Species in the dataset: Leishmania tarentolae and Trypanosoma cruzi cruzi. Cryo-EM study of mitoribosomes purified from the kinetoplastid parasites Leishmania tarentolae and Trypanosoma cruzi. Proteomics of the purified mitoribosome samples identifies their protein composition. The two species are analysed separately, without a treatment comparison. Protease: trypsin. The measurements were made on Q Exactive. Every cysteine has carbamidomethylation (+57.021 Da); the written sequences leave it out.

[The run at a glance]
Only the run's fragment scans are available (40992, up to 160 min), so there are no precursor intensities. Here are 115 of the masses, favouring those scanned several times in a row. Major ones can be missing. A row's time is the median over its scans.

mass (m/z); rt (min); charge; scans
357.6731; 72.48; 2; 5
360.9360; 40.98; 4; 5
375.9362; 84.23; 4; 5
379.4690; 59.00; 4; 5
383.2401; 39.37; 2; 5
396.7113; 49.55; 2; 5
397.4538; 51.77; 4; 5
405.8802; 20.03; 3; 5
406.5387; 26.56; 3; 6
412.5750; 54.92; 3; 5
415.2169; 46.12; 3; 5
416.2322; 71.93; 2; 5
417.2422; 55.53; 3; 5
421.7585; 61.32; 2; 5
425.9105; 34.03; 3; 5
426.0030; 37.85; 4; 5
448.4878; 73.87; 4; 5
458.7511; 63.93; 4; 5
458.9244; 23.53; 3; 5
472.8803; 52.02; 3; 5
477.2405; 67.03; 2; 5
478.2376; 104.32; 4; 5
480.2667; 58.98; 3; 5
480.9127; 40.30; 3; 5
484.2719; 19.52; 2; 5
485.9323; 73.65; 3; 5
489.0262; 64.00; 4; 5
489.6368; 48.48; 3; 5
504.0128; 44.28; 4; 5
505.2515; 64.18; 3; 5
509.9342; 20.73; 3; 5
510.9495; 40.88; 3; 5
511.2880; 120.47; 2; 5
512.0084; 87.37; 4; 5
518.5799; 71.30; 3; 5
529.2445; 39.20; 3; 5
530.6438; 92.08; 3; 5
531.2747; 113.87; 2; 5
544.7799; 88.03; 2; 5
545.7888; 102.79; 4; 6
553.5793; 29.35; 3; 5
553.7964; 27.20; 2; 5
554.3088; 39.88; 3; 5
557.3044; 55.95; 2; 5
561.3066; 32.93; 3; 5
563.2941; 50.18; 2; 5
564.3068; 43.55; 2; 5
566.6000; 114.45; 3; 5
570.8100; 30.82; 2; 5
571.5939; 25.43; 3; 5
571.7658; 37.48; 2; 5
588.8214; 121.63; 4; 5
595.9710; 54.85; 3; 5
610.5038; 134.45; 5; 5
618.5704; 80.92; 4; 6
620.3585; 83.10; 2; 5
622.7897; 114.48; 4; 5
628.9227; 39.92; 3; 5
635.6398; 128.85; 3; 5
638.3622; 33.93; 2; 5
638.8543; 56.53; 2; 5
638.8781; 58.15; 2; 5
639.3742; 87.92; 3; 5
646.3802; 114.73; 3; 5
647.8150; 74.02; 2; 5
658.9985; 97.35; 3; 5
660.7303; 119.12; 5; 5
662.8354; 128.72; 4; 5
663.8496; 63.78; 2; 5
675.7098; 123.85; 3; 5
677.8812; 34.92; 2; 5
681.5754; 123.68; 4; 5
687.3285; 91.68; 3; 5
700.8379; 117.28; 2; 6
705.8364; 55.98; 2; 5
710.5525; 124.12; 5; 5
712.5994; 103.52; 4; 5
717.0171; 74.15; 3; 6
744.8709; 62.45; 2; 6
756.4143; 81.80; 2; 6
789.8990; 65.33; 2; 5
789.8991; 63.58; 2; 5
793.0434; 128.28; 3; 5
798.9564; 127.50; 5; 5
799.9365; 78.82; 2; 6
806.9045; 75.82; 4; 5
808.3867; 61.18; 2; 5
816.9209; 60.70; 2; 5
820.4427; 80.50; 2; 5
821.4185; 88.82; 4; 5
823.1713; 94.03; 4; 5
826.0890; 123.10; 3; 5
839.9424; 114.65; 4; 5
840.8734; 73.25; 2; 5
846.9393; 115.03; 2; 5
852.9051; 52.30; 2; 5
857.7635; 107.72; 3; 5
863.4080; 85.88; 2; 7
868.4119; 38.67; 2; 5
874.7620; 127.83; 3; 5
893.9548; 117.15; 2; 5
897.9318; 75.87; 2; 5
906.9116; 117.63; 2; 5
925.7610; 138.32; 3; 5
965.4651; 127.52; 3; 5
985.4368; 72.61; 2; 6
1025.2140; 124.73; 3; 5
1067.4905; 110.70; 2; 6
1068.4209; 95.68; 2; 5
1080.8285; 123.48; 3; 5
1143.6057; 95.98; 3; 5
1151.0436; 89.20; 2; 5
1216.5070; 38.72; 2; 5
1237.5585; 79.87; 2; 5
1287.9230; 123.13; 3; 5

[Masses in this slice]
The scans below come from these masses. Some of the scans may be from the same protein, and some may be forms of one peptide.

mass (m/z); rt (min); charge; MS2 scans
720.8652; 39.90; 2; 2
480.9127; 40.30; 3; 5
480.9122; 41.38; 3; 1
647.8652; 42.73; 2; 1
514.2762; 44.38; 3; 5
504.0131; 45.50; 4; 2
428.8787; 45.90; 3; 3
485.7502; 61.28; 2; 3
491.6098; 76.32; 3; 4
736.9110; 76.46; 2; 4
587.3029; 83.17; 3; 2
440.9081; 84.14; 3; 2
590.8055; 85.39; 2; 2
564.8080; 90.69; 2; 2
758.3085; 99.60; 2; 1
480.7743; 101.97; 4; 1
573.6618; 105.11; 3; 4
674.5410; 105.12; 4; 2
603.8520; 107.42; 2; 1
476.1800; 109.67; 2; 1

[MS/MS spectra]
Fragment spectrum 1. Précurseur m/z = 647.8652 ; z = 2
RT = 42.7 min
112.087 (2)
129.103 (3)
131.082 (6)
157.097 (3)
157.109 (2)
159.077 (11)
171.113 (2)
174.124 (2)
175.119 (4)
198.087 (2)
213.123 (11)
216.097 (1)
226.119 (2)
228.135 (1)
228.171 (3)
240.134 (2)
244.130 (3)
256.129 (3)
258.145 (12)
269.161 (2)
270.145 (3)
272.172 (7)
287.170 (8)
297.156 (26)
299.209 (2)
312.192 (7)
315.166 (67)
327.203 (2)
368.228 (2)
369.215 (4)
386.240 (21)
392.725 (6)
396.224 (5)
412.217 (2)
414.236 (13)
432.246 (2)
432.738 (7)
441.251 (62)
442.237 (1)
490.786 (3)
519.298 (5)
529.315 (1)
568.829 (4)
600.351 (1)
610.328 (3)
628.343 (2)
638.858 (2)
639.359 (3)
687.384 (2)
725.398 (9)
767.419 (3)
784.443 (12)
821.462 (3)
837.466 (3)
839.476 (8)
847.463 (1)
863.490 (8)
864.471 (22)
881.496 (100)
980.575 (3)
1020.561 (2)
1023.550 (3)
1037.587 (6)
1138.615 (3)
Best hit: GITPSPAATPARR
ID confidence: 60%
Source protein: Ubiquitin-like domain-containing protein (LtaPh_0506100, A0A640K8B2), if the peptide is right
Labelled peaks: 112.087 imm R-NH3 | 157.109 y1-H2O | 171.113 b2 | 175.119 y1 | 369.215 b4 | 600.351 y5 | 638.858 p-H2O++ | 639.359 p-NH3++ | 725.398 y7-NH3 | 821.462 y8-H2O | 839.476 y8 | 1023.550 y10

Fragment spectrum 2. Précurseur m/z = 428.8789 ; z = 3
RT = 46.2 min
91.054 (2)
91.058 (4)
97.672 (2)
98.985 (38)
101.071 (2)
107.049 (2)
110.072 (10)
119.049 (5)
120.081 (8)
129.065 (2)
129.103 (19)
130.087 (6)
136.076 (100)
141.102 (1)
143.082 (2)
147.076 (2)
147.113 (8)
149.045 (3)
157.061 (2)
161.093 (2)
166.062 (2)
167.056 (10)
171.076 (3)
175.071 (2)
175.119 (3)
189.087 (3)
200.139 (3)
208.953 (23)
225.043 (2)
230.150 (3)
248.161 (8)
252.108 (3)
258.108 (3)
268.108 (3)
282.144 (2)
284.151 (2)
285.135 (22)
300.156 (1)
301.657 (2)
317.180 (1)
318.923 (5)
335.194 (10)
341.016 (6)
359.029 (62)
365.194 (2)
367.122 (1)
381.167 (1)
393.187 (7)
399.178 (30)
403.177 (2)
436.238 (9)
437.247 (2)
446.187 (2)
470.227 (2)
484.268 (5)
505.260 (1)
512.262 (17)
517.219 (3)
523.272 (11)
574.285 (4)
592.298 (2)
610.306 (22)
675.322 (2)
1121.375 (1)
Best hit: FHNLYSSTSTK
ID confidence: 99%
Source protein: Mitochondrial ribosomal protein S18 (LtaPh_3623400, A0A640KWC9)
Labelled peaks: 110.072 imm H | 120.081 imm F | 129.103 y1-H2O | 130.087 y1-NH3 | 136.076 imm Y | 147.076 SS-CO internal | 147.113 y1 | 157.061 SS-H2O internal | 161.093 ST-CO internal | 171.076 ST-H2O internal | 175.071 SS internal | 189.087 ST internal | 230.150 y2-H2O | 248.161 y2 | 252.108 HN internal | 285.135 b2 | 317.180 y3-H2O | 335.194 y3 | 365.194 HNL internal | 381.167 b3-H2O | 399.178 b3 | 436.238 y4 | 484.268 a4 | 505.260 y5-H2O | 512.262 b4 | 523.272 y5 | 592.298 y6-H2O | 610.306 y6 | 675.322 b5

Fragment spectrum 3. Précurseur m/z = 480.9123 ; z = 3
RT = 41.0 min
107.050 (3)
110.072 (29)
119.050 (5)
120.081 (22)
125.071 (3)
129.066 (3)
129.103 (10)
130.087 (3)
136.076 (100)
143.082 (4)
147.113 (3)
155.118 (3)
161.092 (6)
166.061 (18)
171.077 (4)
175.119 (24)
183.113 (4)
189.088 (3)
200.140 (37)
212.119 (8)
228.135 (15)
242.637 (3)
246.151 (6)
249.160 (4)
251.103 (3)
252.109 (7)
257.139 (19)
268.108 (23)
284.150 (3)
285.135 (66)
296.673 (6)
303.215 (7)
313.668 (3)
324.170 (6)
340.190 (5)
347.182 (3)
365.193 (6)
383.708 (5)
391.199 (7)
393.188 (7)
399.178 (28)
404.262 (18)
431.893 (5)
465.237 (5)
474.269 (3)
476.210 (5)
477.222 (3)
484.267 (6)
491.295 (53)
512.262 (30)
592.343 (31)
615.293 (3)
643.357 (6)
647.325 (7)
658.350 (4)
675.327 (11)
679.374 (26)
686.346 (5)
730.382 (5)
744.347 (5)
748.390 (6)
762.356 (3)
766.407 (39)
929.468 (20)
Relative to scan 2, the neutral mass is about 156.10 Da heavier. Recurring here: scan 2's b2, b3, b4 and b5. Moved by the same mass: that scan's y1 to 303.215 (y2 here), y2 to 404.262 (y3 here), y3 to 491.295 (y4 here), y4 to 592.343 (y5 here), y5 to 679.374 (y6 here).
Best hit: FHNLYSSTSTKR
ID confidence: 99%
Source protein: Mitochondrial ribosomal protein S18 (LtaPh_3623400, A0A640KWC9)
Labelled peaks: 110.072 imm H | 120.081 imm F | 136.076 imm Y | 161.092 ST-CO internal | 171.077 ST-H2O internal | 175.119 y1 | 189.088 ST internal | 200.140 NL-CO internal | 228.135 NL internal | 246.151 y4++ | 251.103 YS internal | 252.109 HN internal | 257.139 a2 | 285.135 b2 | 296.673 y5++ | 303.215 y2 | 340.190 y6++ | 365.193 HNL internal | 383.708 y7++ | 391.199 NLY internal | 399.178 b3 | 404.262 y3 | 431.893 y11+++ | 465.237 y8++ | 474.269 y4-NH3 | 484.267 a4 | 491.295 y4 | 512.262 b4 | 592.343 y5 | 647.325 y11++ | 675.327 b5 | 679.374 y6 | 744.347 b6-H2O | 748.390 y7-H2O | 762.356 b6 | 766.407 y7 | 929.468 y8

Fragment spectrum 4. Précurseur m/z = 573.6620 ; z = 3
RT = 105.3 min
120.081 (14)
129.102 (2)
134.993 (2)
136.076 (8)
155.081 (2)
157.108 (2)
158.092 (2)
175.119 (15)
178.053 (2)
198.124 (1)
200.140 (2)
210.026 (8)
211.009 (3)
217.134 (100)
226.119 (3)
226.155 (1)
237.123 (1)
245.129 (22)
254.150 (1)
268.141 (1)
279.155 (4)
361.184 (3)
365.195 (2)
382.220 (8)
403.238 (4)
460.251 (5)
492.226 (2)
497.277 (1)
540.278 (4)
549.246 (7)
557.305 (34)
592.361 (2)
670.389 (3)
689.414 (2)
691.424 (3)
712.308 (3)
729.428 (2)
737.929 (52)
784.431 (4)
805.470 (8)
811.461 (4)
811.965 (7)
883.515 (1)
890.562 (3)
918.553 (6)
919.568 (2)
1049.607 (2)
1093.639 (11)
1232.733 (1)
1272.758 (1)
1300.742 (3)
Best hit: PFPQRPLVNLPGVER
ID confidence: 90%
Source protein: Ribosomal protein S8 (LtaPh_1808100, A0A640KDX6)
Labelled peaks: 120.081 imm F | 155.081 PG internal | 157.108 y1-H2O | 158.092 y1-NH3 | 175.119 y1 | 198.124 PQ-CO internal | 217.134 a2 | 226.119 PQ internal | 245.129 b2 | 254.150 PGV internal | 279.155 y5++ | 382.220 PQR internal | 460.251 y4 | 540.278 y5-NH3 | 557.305 y5 | 592.361 PQRPL internal | 670.389 y6 | 691.424 PQRPLV internal | 737.929 y13++ | 784.431 y7 | 811.461 y14++ | 811.965 y14++ isotope | 1093.639 y10

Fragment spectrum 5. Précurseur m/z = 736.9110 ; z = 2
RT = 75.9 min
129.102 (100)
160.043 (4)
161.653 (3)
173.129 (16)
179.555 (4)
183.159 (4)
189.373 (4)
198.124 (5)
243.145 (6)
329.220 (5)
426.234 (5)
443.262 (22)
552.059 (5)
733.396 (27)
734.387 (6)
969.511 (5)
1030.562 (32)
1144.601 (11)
Best hit: SIKNPTVPGLMSTK
ID confidence: 60%
Source protein: Mitochondrial ribosomal protein S18 (LtaPh_3623400, A0A640KWC9), if the peptide is right
Labelled peaks: 129.102 y1-H2O | 173.129 a2 | 243.145 KN internal | 329.220 b3 | 426.234 b4-NH3 | 443.262 b4 | 733.396 y7 | 1030.562 y10 | 1144.601 y11

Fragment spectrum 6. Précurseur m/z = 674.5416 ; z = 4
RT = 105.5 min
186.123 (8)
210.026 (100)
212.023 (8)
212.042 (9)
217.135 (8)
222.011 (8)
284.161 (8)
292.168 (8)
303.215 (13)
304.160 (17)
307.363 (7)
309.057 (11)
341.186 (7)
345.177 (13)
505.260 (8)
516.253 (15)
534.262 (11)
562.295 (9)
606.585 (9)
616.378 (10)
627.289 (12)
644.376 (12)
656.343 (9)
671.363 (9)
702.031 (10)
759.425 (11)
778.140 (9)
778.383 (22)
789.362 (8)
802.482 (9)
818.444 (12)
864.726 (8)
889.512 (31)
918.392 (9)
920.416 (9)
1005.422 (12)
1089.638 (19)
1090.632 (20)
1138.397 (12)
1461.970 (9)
Best hit: no confident match

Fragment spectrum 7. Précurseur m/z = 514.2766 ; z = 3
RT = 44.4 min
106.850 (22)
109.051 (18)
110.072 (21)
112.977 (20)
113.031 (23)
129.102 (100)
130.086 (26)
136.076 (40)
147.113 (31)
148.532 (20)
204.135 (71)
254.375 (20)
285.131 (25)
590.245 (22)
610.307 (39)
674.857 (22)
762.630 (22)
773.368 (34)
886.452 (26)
Best hit: KKFHNLYSSTSTK
ID confidence: 90%
Source protein: Mitochondrial ribosomal protein S18 (LtaPh_3623400, A0A640KWC9)
Labelled peaks: 110.072 imm H | 129.102 b2++ | 130.086 y1-NH3 | 136.076 imm Y | 147.113 y1 | 610.307 y6 | 773.368 y7 | 886.452 y8

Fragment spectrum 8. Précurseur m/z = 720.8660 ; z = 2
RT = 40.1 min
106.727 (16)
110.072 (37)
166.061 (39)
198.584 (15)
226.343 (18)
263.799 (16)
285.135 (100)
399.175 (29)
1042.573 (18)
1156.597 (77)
Best hit: FHNLYSSTSTKR
ID confidence: 60%
Source protein: Mitochondrial ribosomal protein S18 (LtaPh_3623400, A0A640KWC9), if the peptide is right
Labelled peaks: 110.072 imm H | 285.135 b2 | 399.175 b3 | 1042.573 y9 | 1156.597 y10

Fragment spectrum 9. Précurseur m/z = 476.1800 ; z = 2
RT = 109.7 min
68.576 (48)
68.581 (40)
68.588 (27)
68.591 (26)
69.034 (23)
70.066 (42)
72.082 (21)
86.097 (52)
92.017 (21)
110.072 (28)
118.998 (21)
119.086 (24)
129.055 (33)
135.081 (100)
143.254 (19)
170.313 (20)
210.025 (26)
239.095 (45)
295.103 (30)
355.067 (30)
Best hit: unidentified

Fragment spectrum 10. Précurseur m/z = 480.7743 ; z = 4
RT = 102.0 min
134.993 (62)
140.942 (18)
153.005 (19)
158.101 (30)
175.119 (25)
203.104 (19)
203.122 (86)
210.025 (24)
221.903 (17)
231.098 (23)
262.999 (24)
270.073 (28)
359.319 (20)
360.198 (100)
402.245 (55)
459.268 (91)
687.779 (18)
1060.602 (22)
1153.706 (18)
Best hit: none found

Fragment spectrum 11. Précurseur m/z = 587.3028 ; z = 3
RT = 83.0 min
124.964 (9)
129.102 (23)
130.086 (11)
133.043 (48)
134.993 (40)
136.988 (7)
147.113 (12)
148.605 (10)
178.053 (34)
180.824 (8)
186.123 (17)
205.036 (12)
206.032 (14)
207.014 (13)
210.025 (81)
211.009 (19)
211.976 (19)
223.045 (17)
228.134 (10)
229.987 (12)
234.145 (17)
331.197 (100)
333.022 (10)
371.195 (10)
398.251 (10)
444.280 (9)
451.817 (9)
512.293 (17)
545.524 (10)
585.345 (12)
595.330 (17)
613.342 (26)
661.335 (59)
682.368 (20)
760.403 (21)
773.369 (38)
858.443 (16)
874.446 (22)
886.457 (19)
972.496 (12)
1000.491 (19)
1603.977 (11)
Best hit: RGALGGTCLNVGCIPSK
ID confidence: 99%
Source protein: Dihydrolipoyl dehydrogenase (LPD, P90597, Trypanosoma cruzi)
Labelled peaks: 129.102 y1-H2O | 130.086 y1-NH3 | 133.043 imm C(cam) | 147.113 y1 | 228.134 LN internal | 234.145 y2 | 331.197 y3 | 398.251 b4 | 444.280 y4 | 512.293 b6 | 585.345 a7 | 595.330 b7-H2O | 613.342 b7 | 661.335 y6 | 760.403 y7 | 773.369 b8 | 874.446 y8 | 886.457 b9 | 1000.491 b10

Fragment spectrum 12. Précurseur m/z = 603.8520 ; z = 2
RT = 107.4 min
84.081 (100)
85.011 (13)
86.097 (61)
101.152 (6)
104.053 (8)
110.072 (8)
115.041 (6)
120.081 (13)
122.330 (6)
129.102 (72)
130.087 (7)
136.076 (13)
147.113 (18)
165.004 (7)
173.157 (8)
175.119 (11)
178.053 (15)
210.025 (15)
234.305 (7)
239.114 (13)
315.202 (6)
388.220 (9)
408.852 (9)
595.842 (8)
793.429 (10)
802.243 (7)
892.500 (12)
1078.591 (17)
Best hit: KSVVAMMSLLK
ID confidence: 90%
Source protein: 60S ribosomal protein L17, putative (LtaPh_3204551, A0A640KMD7)
Labelled peaks: 84.081 imm K-NH3 | 86.097 imm L/I | 104.053 imm M | 129.102 y1-H2O | 130.087 y1-NH3 | 147.113 y1 | 315.202 b3 | 388.220 y7-H2O++ | 793.429 y7 | 892.500 y8 | 1078.591 y10

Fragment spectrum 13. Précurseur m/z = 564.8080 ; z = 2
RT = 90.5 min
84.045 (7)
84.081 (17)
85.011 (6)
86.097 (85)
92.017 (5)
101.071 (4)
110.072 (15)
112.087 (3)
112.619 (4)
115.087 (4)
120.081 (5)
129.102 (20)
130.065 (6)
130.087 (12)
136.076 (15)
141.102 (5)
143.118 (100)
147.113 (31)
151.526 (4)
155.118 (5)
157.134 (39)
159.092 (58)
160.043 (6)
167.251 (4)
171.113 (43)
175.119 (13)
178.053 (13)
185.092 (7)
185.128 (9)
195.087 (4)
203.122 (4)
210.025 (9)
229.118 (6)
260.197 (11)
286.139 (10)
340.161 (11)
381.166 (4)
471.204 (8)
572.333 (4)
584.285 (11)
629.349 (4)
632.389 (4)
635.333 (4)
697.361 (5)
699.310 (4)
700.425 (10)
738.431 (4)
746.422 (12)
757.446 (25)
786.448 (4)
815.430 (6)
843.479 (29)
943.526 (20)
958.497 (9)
Best hit: GLDPNQMIIK
ID confidence: 99%
Source protein: 60S ribosomal protein L17, putative (LtaPh_3204551, A0A640KMD7)
Labelled peaks: 84.045 imm Q-NH3 | 84.081 imm K-NH3 | 86.097 imm L/I | 101.071 imm Q | 129.102 y1-H2O | 130.087 y1-NH3 | 143.118 a2 | 147.113 y1 | 171.113 b2 | 229.118 LD internal | 260.197 y2 | 286.139 b3 | 340.161 PNQ internal | 471.204 PNQM internal | 584.285 PNQMI internal | 746.422 y6 | 843.479 y7 | 958.497 y8

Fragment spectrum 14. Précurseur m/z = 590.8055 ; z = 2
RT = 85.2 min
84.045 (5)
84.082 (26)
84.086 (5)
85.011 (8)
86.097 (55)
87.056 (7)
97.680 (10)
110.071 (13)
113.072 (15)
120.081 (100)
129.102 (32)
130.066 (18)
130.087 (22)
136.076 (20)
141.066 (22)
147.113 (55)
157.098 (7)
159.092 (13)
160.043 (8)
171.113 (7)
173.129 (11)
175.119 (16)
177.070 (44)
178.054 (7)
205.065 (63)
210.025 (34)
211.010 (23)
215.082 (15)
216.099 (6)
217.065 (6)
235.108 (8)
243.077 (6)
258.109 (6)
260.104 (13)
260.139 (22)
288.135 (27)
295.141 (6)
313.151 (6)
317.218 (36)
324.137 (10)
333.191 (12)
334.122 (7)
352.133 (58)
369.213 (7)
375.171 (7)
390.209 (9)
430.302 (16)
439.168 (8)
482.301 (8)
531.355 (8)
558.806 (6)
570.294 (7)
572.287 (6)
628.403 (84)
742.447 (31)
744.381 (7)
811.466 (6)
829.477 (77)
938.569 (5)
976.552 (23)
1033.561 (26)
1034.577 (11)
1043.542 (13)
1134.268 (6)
Best hit: M[+15.9949]GFSNPTLGIK
ID confidence: 99%
Source protein: Mitochondrial ribosomal protein S18 (LtaPh_3623400, A0A640KWC9)
Labelled peaks: 84.082 imm K-NH3 | 86.097 imm L/I | 87.056 imm N | 120.081 imm F | 129.102 y1-H2O | 130.087 y1-NH3 | 141.066 b2-CH4SO | 147.113 y1 | 171.113 LG internal | 177.070 a2 | 205.065 b2 | 235.108 FS internal | 288.135 b3-CH4SO | 295.141 NPT-H2O internal | 313.151 NPT internal | 317.218 y3 | 324.137 a3 | 334.122 b3-H2O | 352.133 b3 | 369.213 PTLG internal | 430.302 y4 | 439.168 b4 | 482.301 PTLGI internal | 531.355 y5 | 558.806 p-CH4SO++ | 628.403 y6 | 742.447 y7 | 811.466 y8-H2O | 829.477 y8 | 976.552 y9 | 1033.561 y10

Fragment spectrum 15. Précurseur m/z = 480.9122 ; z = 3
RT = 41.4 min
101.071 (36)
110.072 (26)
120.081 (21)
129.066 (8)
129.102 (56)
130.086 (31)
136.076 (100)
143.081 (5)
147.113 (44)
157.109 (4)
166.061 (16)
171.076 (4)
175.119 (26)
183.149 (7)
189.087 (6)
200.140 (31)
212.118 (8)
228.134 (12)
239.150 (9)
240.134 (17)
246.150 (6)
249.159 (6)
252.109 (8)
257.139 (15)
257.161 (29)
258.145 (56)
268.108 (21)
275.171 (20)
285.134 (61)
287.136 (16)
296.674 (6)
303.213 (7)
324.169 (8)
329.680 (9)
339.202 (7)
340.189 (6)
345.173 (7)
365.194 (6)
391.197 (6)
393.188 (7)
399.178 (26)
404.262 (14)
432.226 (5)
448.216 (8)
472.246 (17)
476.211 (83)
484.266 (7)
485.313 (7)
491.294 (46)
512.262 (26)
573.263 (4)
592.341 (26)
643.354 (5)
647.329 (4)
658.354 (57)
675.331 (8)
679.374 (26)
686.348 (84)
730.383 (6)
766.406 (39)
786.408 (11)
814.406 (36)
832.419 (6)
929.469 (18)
Same precursor as scan 3 and at about the same time. Recurring here: scan 3's y4++, y5, y5++, y6, y6++, y7, y8 and y11++.
Best hit: FHNLYSSTSTKR
ID confidence: 99%
Source protein: Mitochondrial ribosomal protein S18 (LtaPh_3623400, A0A640KWC9)
Labelled peaks: 110.072 imm H | 120.081 imm F | 136.076 imm Y | 157.109 y1-H2O | 175.119 y1 | 246.150 y4++ | 257.139 a2 | 285.134 b2 | 296.674 y5++ | 303.213 y2 | 340.189 y6++ | 365.194 HNL internal | 391.197 NLY internal | 399.178 b3 | 404.262 y3 | 484.266 a4 | 491.294 y4 | 512.262 b4 | 592.341 y5 | 647.329 y11++ | 675.331 b5 | 679.374 y6 | 766.406 y7 | 929.469 y8

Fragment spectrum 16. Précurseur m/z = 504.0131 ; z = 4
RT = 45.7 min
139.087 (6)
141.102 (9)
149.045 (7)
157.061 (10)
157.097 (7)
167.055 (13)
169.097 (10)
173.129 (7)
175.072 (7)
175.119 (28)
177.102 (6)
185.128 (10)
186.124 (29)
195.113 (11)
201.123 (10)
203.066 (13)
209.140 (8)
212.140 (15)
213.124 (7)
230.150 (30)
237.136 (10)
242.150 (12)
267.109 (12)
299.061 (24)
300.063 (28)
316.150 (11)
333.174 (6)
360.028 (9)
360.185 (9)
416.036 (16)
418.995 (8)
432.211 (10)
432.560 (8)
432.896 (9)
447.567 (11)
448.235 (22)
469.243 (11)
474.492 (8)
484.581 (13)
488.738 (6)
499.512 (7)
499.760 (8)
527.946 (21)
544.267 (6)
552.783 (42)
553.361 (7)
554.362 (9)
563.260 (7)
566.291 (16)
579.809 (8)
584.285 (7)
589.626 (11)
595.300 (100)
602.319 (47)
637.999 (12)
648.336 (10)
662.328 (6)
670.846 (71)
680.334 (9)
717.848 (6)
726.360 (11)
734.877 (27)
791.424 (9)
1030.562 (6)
Best hit: no reliable match

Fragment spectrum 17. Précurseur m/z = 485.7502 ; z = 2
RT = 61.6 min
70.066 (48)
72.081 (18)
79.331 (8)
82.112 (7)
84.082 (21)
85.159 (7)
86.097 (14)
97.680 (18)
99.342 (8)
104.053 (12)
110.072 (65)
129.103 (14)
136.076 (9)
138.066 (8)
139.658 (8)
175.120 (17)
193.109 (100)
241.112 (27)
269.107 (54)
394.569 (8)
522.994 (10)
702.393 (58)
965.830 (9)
Best hit: unidentified

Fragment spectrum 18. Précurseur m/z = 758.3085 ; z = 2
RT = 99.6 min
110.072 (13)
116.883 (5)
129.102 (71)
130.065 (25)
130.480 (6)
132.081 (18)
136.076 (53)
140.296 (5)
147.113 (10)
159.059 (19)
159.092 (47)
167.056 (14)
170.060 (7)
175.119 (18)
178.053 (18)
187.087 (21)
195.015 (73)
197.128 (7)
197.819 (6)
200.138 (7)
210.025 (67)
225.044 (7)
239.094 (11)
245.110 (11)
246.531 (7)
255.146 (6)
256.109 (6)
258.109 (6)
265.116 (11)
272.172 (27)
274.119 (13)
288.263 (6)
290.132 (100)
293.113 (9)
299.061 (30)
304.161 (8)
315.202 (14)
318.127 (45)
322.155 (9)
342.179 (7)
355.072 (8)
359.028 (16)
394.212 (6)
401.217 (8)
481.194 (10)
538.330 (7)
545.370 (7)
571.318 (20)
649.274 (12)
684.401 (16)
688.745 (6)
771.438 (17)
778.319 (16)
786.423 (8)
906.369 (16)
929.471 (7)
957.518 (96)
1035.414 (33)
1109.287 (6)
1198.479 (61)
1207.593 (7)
Best hit: unidentified

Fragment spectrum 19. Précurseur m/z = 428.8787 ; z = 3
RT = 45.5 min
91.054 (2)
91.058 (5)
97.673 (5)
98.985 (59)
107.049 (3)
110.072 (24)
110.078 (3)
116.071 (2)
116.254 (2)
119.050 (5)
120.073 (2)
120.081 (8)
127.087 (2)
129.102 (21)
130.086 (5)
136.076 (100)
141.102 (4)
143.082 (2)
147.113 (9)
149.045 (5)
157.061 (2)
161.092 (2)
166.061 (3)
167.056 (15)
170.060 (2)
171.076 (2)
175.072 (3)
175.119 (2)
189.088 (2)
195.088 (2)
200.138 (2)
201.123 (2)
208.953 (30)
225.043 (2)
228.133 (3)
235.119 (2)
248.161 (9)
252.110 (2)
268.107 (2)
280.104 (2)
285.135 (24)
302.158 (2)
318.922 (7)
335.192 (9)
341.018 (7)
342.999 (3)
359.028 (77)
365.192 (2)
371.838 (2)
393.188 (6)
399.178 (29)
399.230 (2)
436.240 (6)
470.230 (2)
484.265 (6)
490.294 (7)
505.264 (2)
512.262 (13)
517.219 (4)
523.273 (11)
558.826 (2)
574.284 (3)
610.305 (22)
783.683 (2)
The same precursor as scan 2. Recurring here: scan 2's b3, b4, y1, y2, y3, y4, y5 and y6.
Best hit: FHNLYSSTSTK
ID confidence: 99%
Source protein: Mitochondrial ribosomal protein S18 (LtaPh_3623400, A0A640KWC9)
Labelled peaks: 110.072 imm H | 116.071 y2-NH3++ | 120.081 imm F | 129.102 y1-H2O | 130.086 y1-NH3 | 136.076 imm Y | 147.113 y1 | 157.061 SS-H2O internal | 161.092 ST-CO internal | 171.076 ST-H2O internal | 175.072 SS internal | 189.088 ST internal | 200.138 NL-CO internal | 228.133 NL internal | 248.161 y2 | 252.110 HN internal | 285.135 b2 | 335.192 y3 | 365.192 HNL internal | 399.178 b3 | 436.240 y4 | 484.265 a4 | 505.264 y5-H2O | 512.262 b4 | 523.273 y5 | 610.305 y6

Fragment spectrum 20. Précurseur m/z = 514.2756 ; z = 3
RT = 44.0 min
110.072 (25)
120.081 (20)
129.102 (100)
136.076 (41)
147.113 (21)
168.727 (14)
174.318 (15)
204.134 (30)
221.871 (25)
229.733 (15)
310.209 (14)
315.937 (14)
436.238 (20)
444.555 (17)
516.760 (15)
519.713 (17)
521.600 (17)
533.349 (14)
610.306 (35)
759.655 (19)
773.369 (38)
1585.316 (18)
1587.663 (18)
Same precursor as scan 7 and at about the same time. Recurring here: scan 7's b2++, y1, y6 and y7.
Best hit: KKFHNLYSSTSTK
ID confidence: 90%
Source protein: Mitochondrial ribosomal protein S18 (LtaPh_3623400, A0A640KWC9)
Labelled peaks: 110.072 imm H | 120.081 imm F | 129.102 b2++ | 136.076 imm Y | 147.113 y1 | 436.238 y4 | 610.306 y6 | 773.369 y7

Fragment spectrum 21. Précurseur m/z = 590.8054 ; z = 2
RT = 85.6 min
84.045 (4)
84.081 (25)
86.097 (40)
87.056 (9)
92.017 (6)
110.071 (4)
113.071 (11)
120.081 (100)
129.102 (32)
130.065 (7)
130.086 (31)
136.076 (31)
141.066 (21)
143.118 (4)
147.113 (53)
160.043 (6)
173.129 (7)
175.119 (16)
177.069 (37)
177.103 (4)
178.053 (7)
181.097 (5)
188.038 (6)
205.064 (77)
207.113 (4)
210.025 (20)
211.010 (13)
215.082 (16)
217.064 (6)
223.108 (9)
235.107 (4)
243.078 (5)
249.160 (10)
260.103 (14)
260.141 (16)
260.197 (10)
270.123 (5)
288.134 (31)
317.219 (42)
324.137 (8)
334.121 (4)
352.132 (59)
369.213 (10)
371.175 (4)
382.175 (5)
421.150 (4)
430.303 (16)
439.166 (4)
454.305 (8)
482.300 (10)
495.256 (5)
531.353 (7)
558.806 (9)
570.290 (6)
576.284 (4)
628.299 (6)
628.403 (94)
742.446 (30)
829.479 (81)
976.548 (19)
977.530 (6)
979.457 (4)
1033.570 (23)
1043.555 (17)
The same precursor as scan 14 and at about the same time. Shared peaks include that scan's y3, y4, y5, y6, y7, y8, y9 and y10.
Best hit: M[+15.9949]GFSNPTLGIK
ID confidence: 99%
Source protein: Mitochondrial ribosomal protein S18 (LtaPh_3623400, A0A640KWC9)
Labelled peaks: 84.081 imm K-NH3 | 86.097 imm L/I | 87.056 imm N | 120.081 imm F | 129.102 y1-H2O | 130.086 y1-NH3 | 141.066 b2-CH4SO | 147.113 y1 | 177.069 a2 | 205.064 b2 | 207.113 FS-CO internal | 235.107 FS internal | 260.197 y2 | 288.134 b3-CH4SO | 317.219 y3 | 324.137 a3 | 334.121 b3-H2O | 352.132 b3 | 369.213 PTLG internal | 421.150 b4-H2O | 430.303 y4 | 439.166 b4 | 482.300 PTLGI internal | 531.353 y5 | 558.806 p-CH4SO++ | 628.403 y6 | 742.446 y7 | 829.479 y8 | 976.548 y9 | 1033.570 y10

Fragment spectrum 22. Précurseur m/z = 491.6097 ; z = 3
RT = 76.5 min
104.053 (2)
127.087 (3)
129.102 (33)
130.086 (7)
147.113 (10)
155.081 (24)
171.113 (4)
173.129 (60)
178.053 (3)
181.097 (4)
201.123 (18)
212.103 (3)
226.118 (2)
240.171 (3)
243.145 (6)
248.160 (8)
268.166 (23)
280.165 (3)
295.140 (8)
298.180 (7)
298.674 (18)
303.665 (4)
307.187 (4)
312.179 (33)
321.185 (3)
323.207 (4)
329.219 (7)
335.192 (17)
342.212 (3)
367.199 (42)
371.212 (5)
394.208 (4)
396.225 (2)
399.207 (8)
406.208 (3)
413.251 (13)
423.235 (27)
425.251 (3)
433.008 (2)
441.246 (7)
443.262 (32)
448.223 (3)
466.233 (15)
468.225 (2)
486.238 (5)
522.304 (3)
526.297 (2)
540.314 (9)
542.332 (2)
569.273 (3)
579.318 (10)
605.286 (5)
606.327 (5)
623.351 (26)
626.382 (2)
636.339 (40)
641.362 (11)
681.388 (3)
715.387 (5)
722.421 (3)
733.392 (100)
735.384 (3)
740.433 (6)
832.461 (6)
Best hit: SIKNPTVPGLMSTK
ID confidence: 99%
Source protein: Mitochondrial ribosomal protein S18 (LtaPh_3623400, A0A640KWC9)
Labelled peaks: 104.053 imm M | 127.087 PG-CO internal | 129.102 y1-H2O | 130.086 y1-NH3 | 147.113 y1 | 155.081 PG internal | 171.113 GL internal | 173.129 a2 | 201.123 b2 | 212.103 NP internal | 243.145 KN internal | 248.160 y2 | 268.166 PGL internal | 312.179 b6-H2O++ | 321.185 b6++ | 329.219 b3 | 335.192 y3 | 367.199 y7++ | 399.207 PGLM internal | 425.251 b4-H2O | 441.246 KNPT internal | 443.262 b4 | 448.223 y4-H2O | 466.233 y4 | 486.238 PGLMS internal | 522.304 b5-H2O | 540.314 b5 | 579.318 y5 | 623.351 b6-H2O | 636.339 y6 | 641.362 b6 | 715.387 y7-H2O | 722.421 b7-H2O | 733.392 y7 | 740.433 b7 | 832.461 y8

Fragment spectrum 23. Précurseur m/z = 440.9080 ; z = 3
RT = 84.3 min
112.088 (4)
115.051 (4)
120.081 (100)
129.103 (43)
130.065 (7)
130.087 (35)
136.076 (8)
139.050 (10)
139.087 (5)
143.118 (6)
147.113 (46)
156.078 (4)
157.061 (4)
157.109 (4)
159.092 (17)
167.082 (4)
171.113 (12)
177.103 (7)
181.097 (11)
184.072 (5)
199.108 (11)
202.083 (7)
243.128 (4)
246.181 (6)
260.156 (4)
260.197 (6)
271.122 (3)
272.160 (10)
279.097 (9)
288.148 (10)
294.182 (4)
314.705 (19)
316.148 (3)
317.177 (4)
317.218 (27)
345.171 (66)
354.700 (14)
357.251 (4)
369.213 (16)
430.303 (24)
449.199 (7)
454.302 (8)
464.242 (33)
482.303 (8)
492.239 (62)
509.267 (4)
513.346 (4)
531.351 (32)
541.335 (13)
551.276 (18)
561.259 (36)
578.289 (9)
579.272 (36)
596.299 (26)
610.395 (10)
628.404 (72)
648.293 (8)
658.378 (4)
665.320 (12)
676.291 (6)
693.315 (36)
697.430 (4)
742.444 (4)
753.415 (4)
Compared with scan 14, the neutral mass is about 140.11 Da heavier. The peaks in common include scan 14's y1, y3, y4, y5, y6 and y7. Moved by the same mass: scan 14's b2 to 345.171 (b3 here), b3 to 492.239 (b4 here), b4 to 579.272 (b5 here).
Best hit: RMGFSNPTLGIK
ID confidence: 99%
Source protein: Mitochondrial ribosomal protein S18 (LtaPh_3623400, A0A640KWC9)
Labelled peaks: 112.088 imm R-NH3 | 120.081 imm F | 129.103 y1-H2O | 130.087 y1-NH3 | 143.118 LG-CO internal | 147.113 y1 | 171.113 LG internal | 181.097 PT-H2O internal | 184.072 SN-H2O internal | 199.108 PT internal | 202.083 SN internal | 260.156 a2 | 260.197 y2 | 271.122 b2-NH3 | 272.160 TLG internal | 288.148 b2 | 314.705 y6++ | 317.177 a3 | 317.218 y3 | 345.171 b3 | 369.213 PTLG internal | 430.303 y4 | 464.242 a4 | 492.239 b4 | 531.351 y5 | 551.276 a5 | 561.259 b5-H2O | 579.272 b5 | 610.395 y6-H2O | 628.404 y6 | 665.320 a6 | 676.291 b6-NH3 | 693.315 b6 | 742.444 y7

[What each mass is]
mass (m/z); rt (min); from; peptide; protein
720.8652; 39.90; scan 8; FHNLYSSTSTKR (uncertain); Mitochondrial ribosomal protein S18 (A0A640KWC9), if the peptide is right
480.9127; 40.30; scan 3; FHNLYSSTSTKR; Mitochondrial ribosomal protein S18 (A0A640KWC9)
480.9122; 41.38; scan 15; FHNLYSSTSTKR; Mitochondrial ribosomal protein S18 (A0A640KWC9)
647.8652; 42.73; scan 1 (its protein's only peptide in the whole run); GITPSPAATPARR (uncertain); Ubiquitin-like domain-containing protein (A0A640K8B2), if the peptide is right (rests on one peptide)
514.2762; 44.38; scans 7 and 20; KKFHNLYSSTSTK; Mitochondrial ribosomal protein S18 (A0A640KWC9)
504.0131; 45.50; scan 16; unassigned; -
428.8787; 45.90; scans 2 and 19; FHNLYSSTSTK; Mitochondrial ribosomal protein S18 (A0A640KWC9)
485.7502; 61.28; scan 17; unassigned; -
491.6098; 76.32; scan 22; SIKNPTVPGLMSTK; Mitochondrial ribosomal protein S18 (A0A640KWC9)
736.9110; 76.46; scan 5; SIKNPTVPGLMSTK (uncertain); Mitochondrial ribosomal protein S18 (A0A640KWC9), if the peptide is right
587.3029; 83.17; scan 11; RGALGGTCLNVGCIPSK; LPD
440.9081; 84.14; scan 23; RMGFSNPTLGIK; Mitochondrial ribosomal protein S18 (A0A640KWC9)
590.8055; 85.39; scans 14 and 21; M[+15.9949]GFSNPTLGIK; Mitochondrial ribosomal protein S18 (A0A640KWC9)
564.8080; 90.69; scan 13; GLDPNQMIIK; 60S ribosomal protein L17, putative (A0A640KMD7)
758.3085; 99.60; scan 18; unassigned; -
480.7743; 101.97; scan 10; unassigned; -
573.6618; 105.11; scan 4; PFPQRPLVNLPGVER; Ribosomal protein S8 (A0A640KDX6)
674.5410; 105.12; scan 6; unassigned; -
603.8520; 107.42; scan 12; KSVVAMMSLLK; 60S ribosomal protein L17, putative (A0A640KMD7)
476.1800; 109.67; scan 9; unassigned; -

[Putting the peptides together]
- Scans 2, 3, 7, 14, 15, 19, 20, 21, 22 and 23: 6 peptides of Mitochondrial ribosomal protein S18 (LtaPh_3623400, A0A640KWC9). These scans cover residues 282-295 and 299-323 of its 325 residues. Scans 5 and 8 may belong here too.
- Scans 12 and 13: 2 peptides of 60S ribosomal protein L17, putative (LtaPh_3204551, A0A640KMD7). These scans cover residues 86-96 and 106-115 of its 166 residues.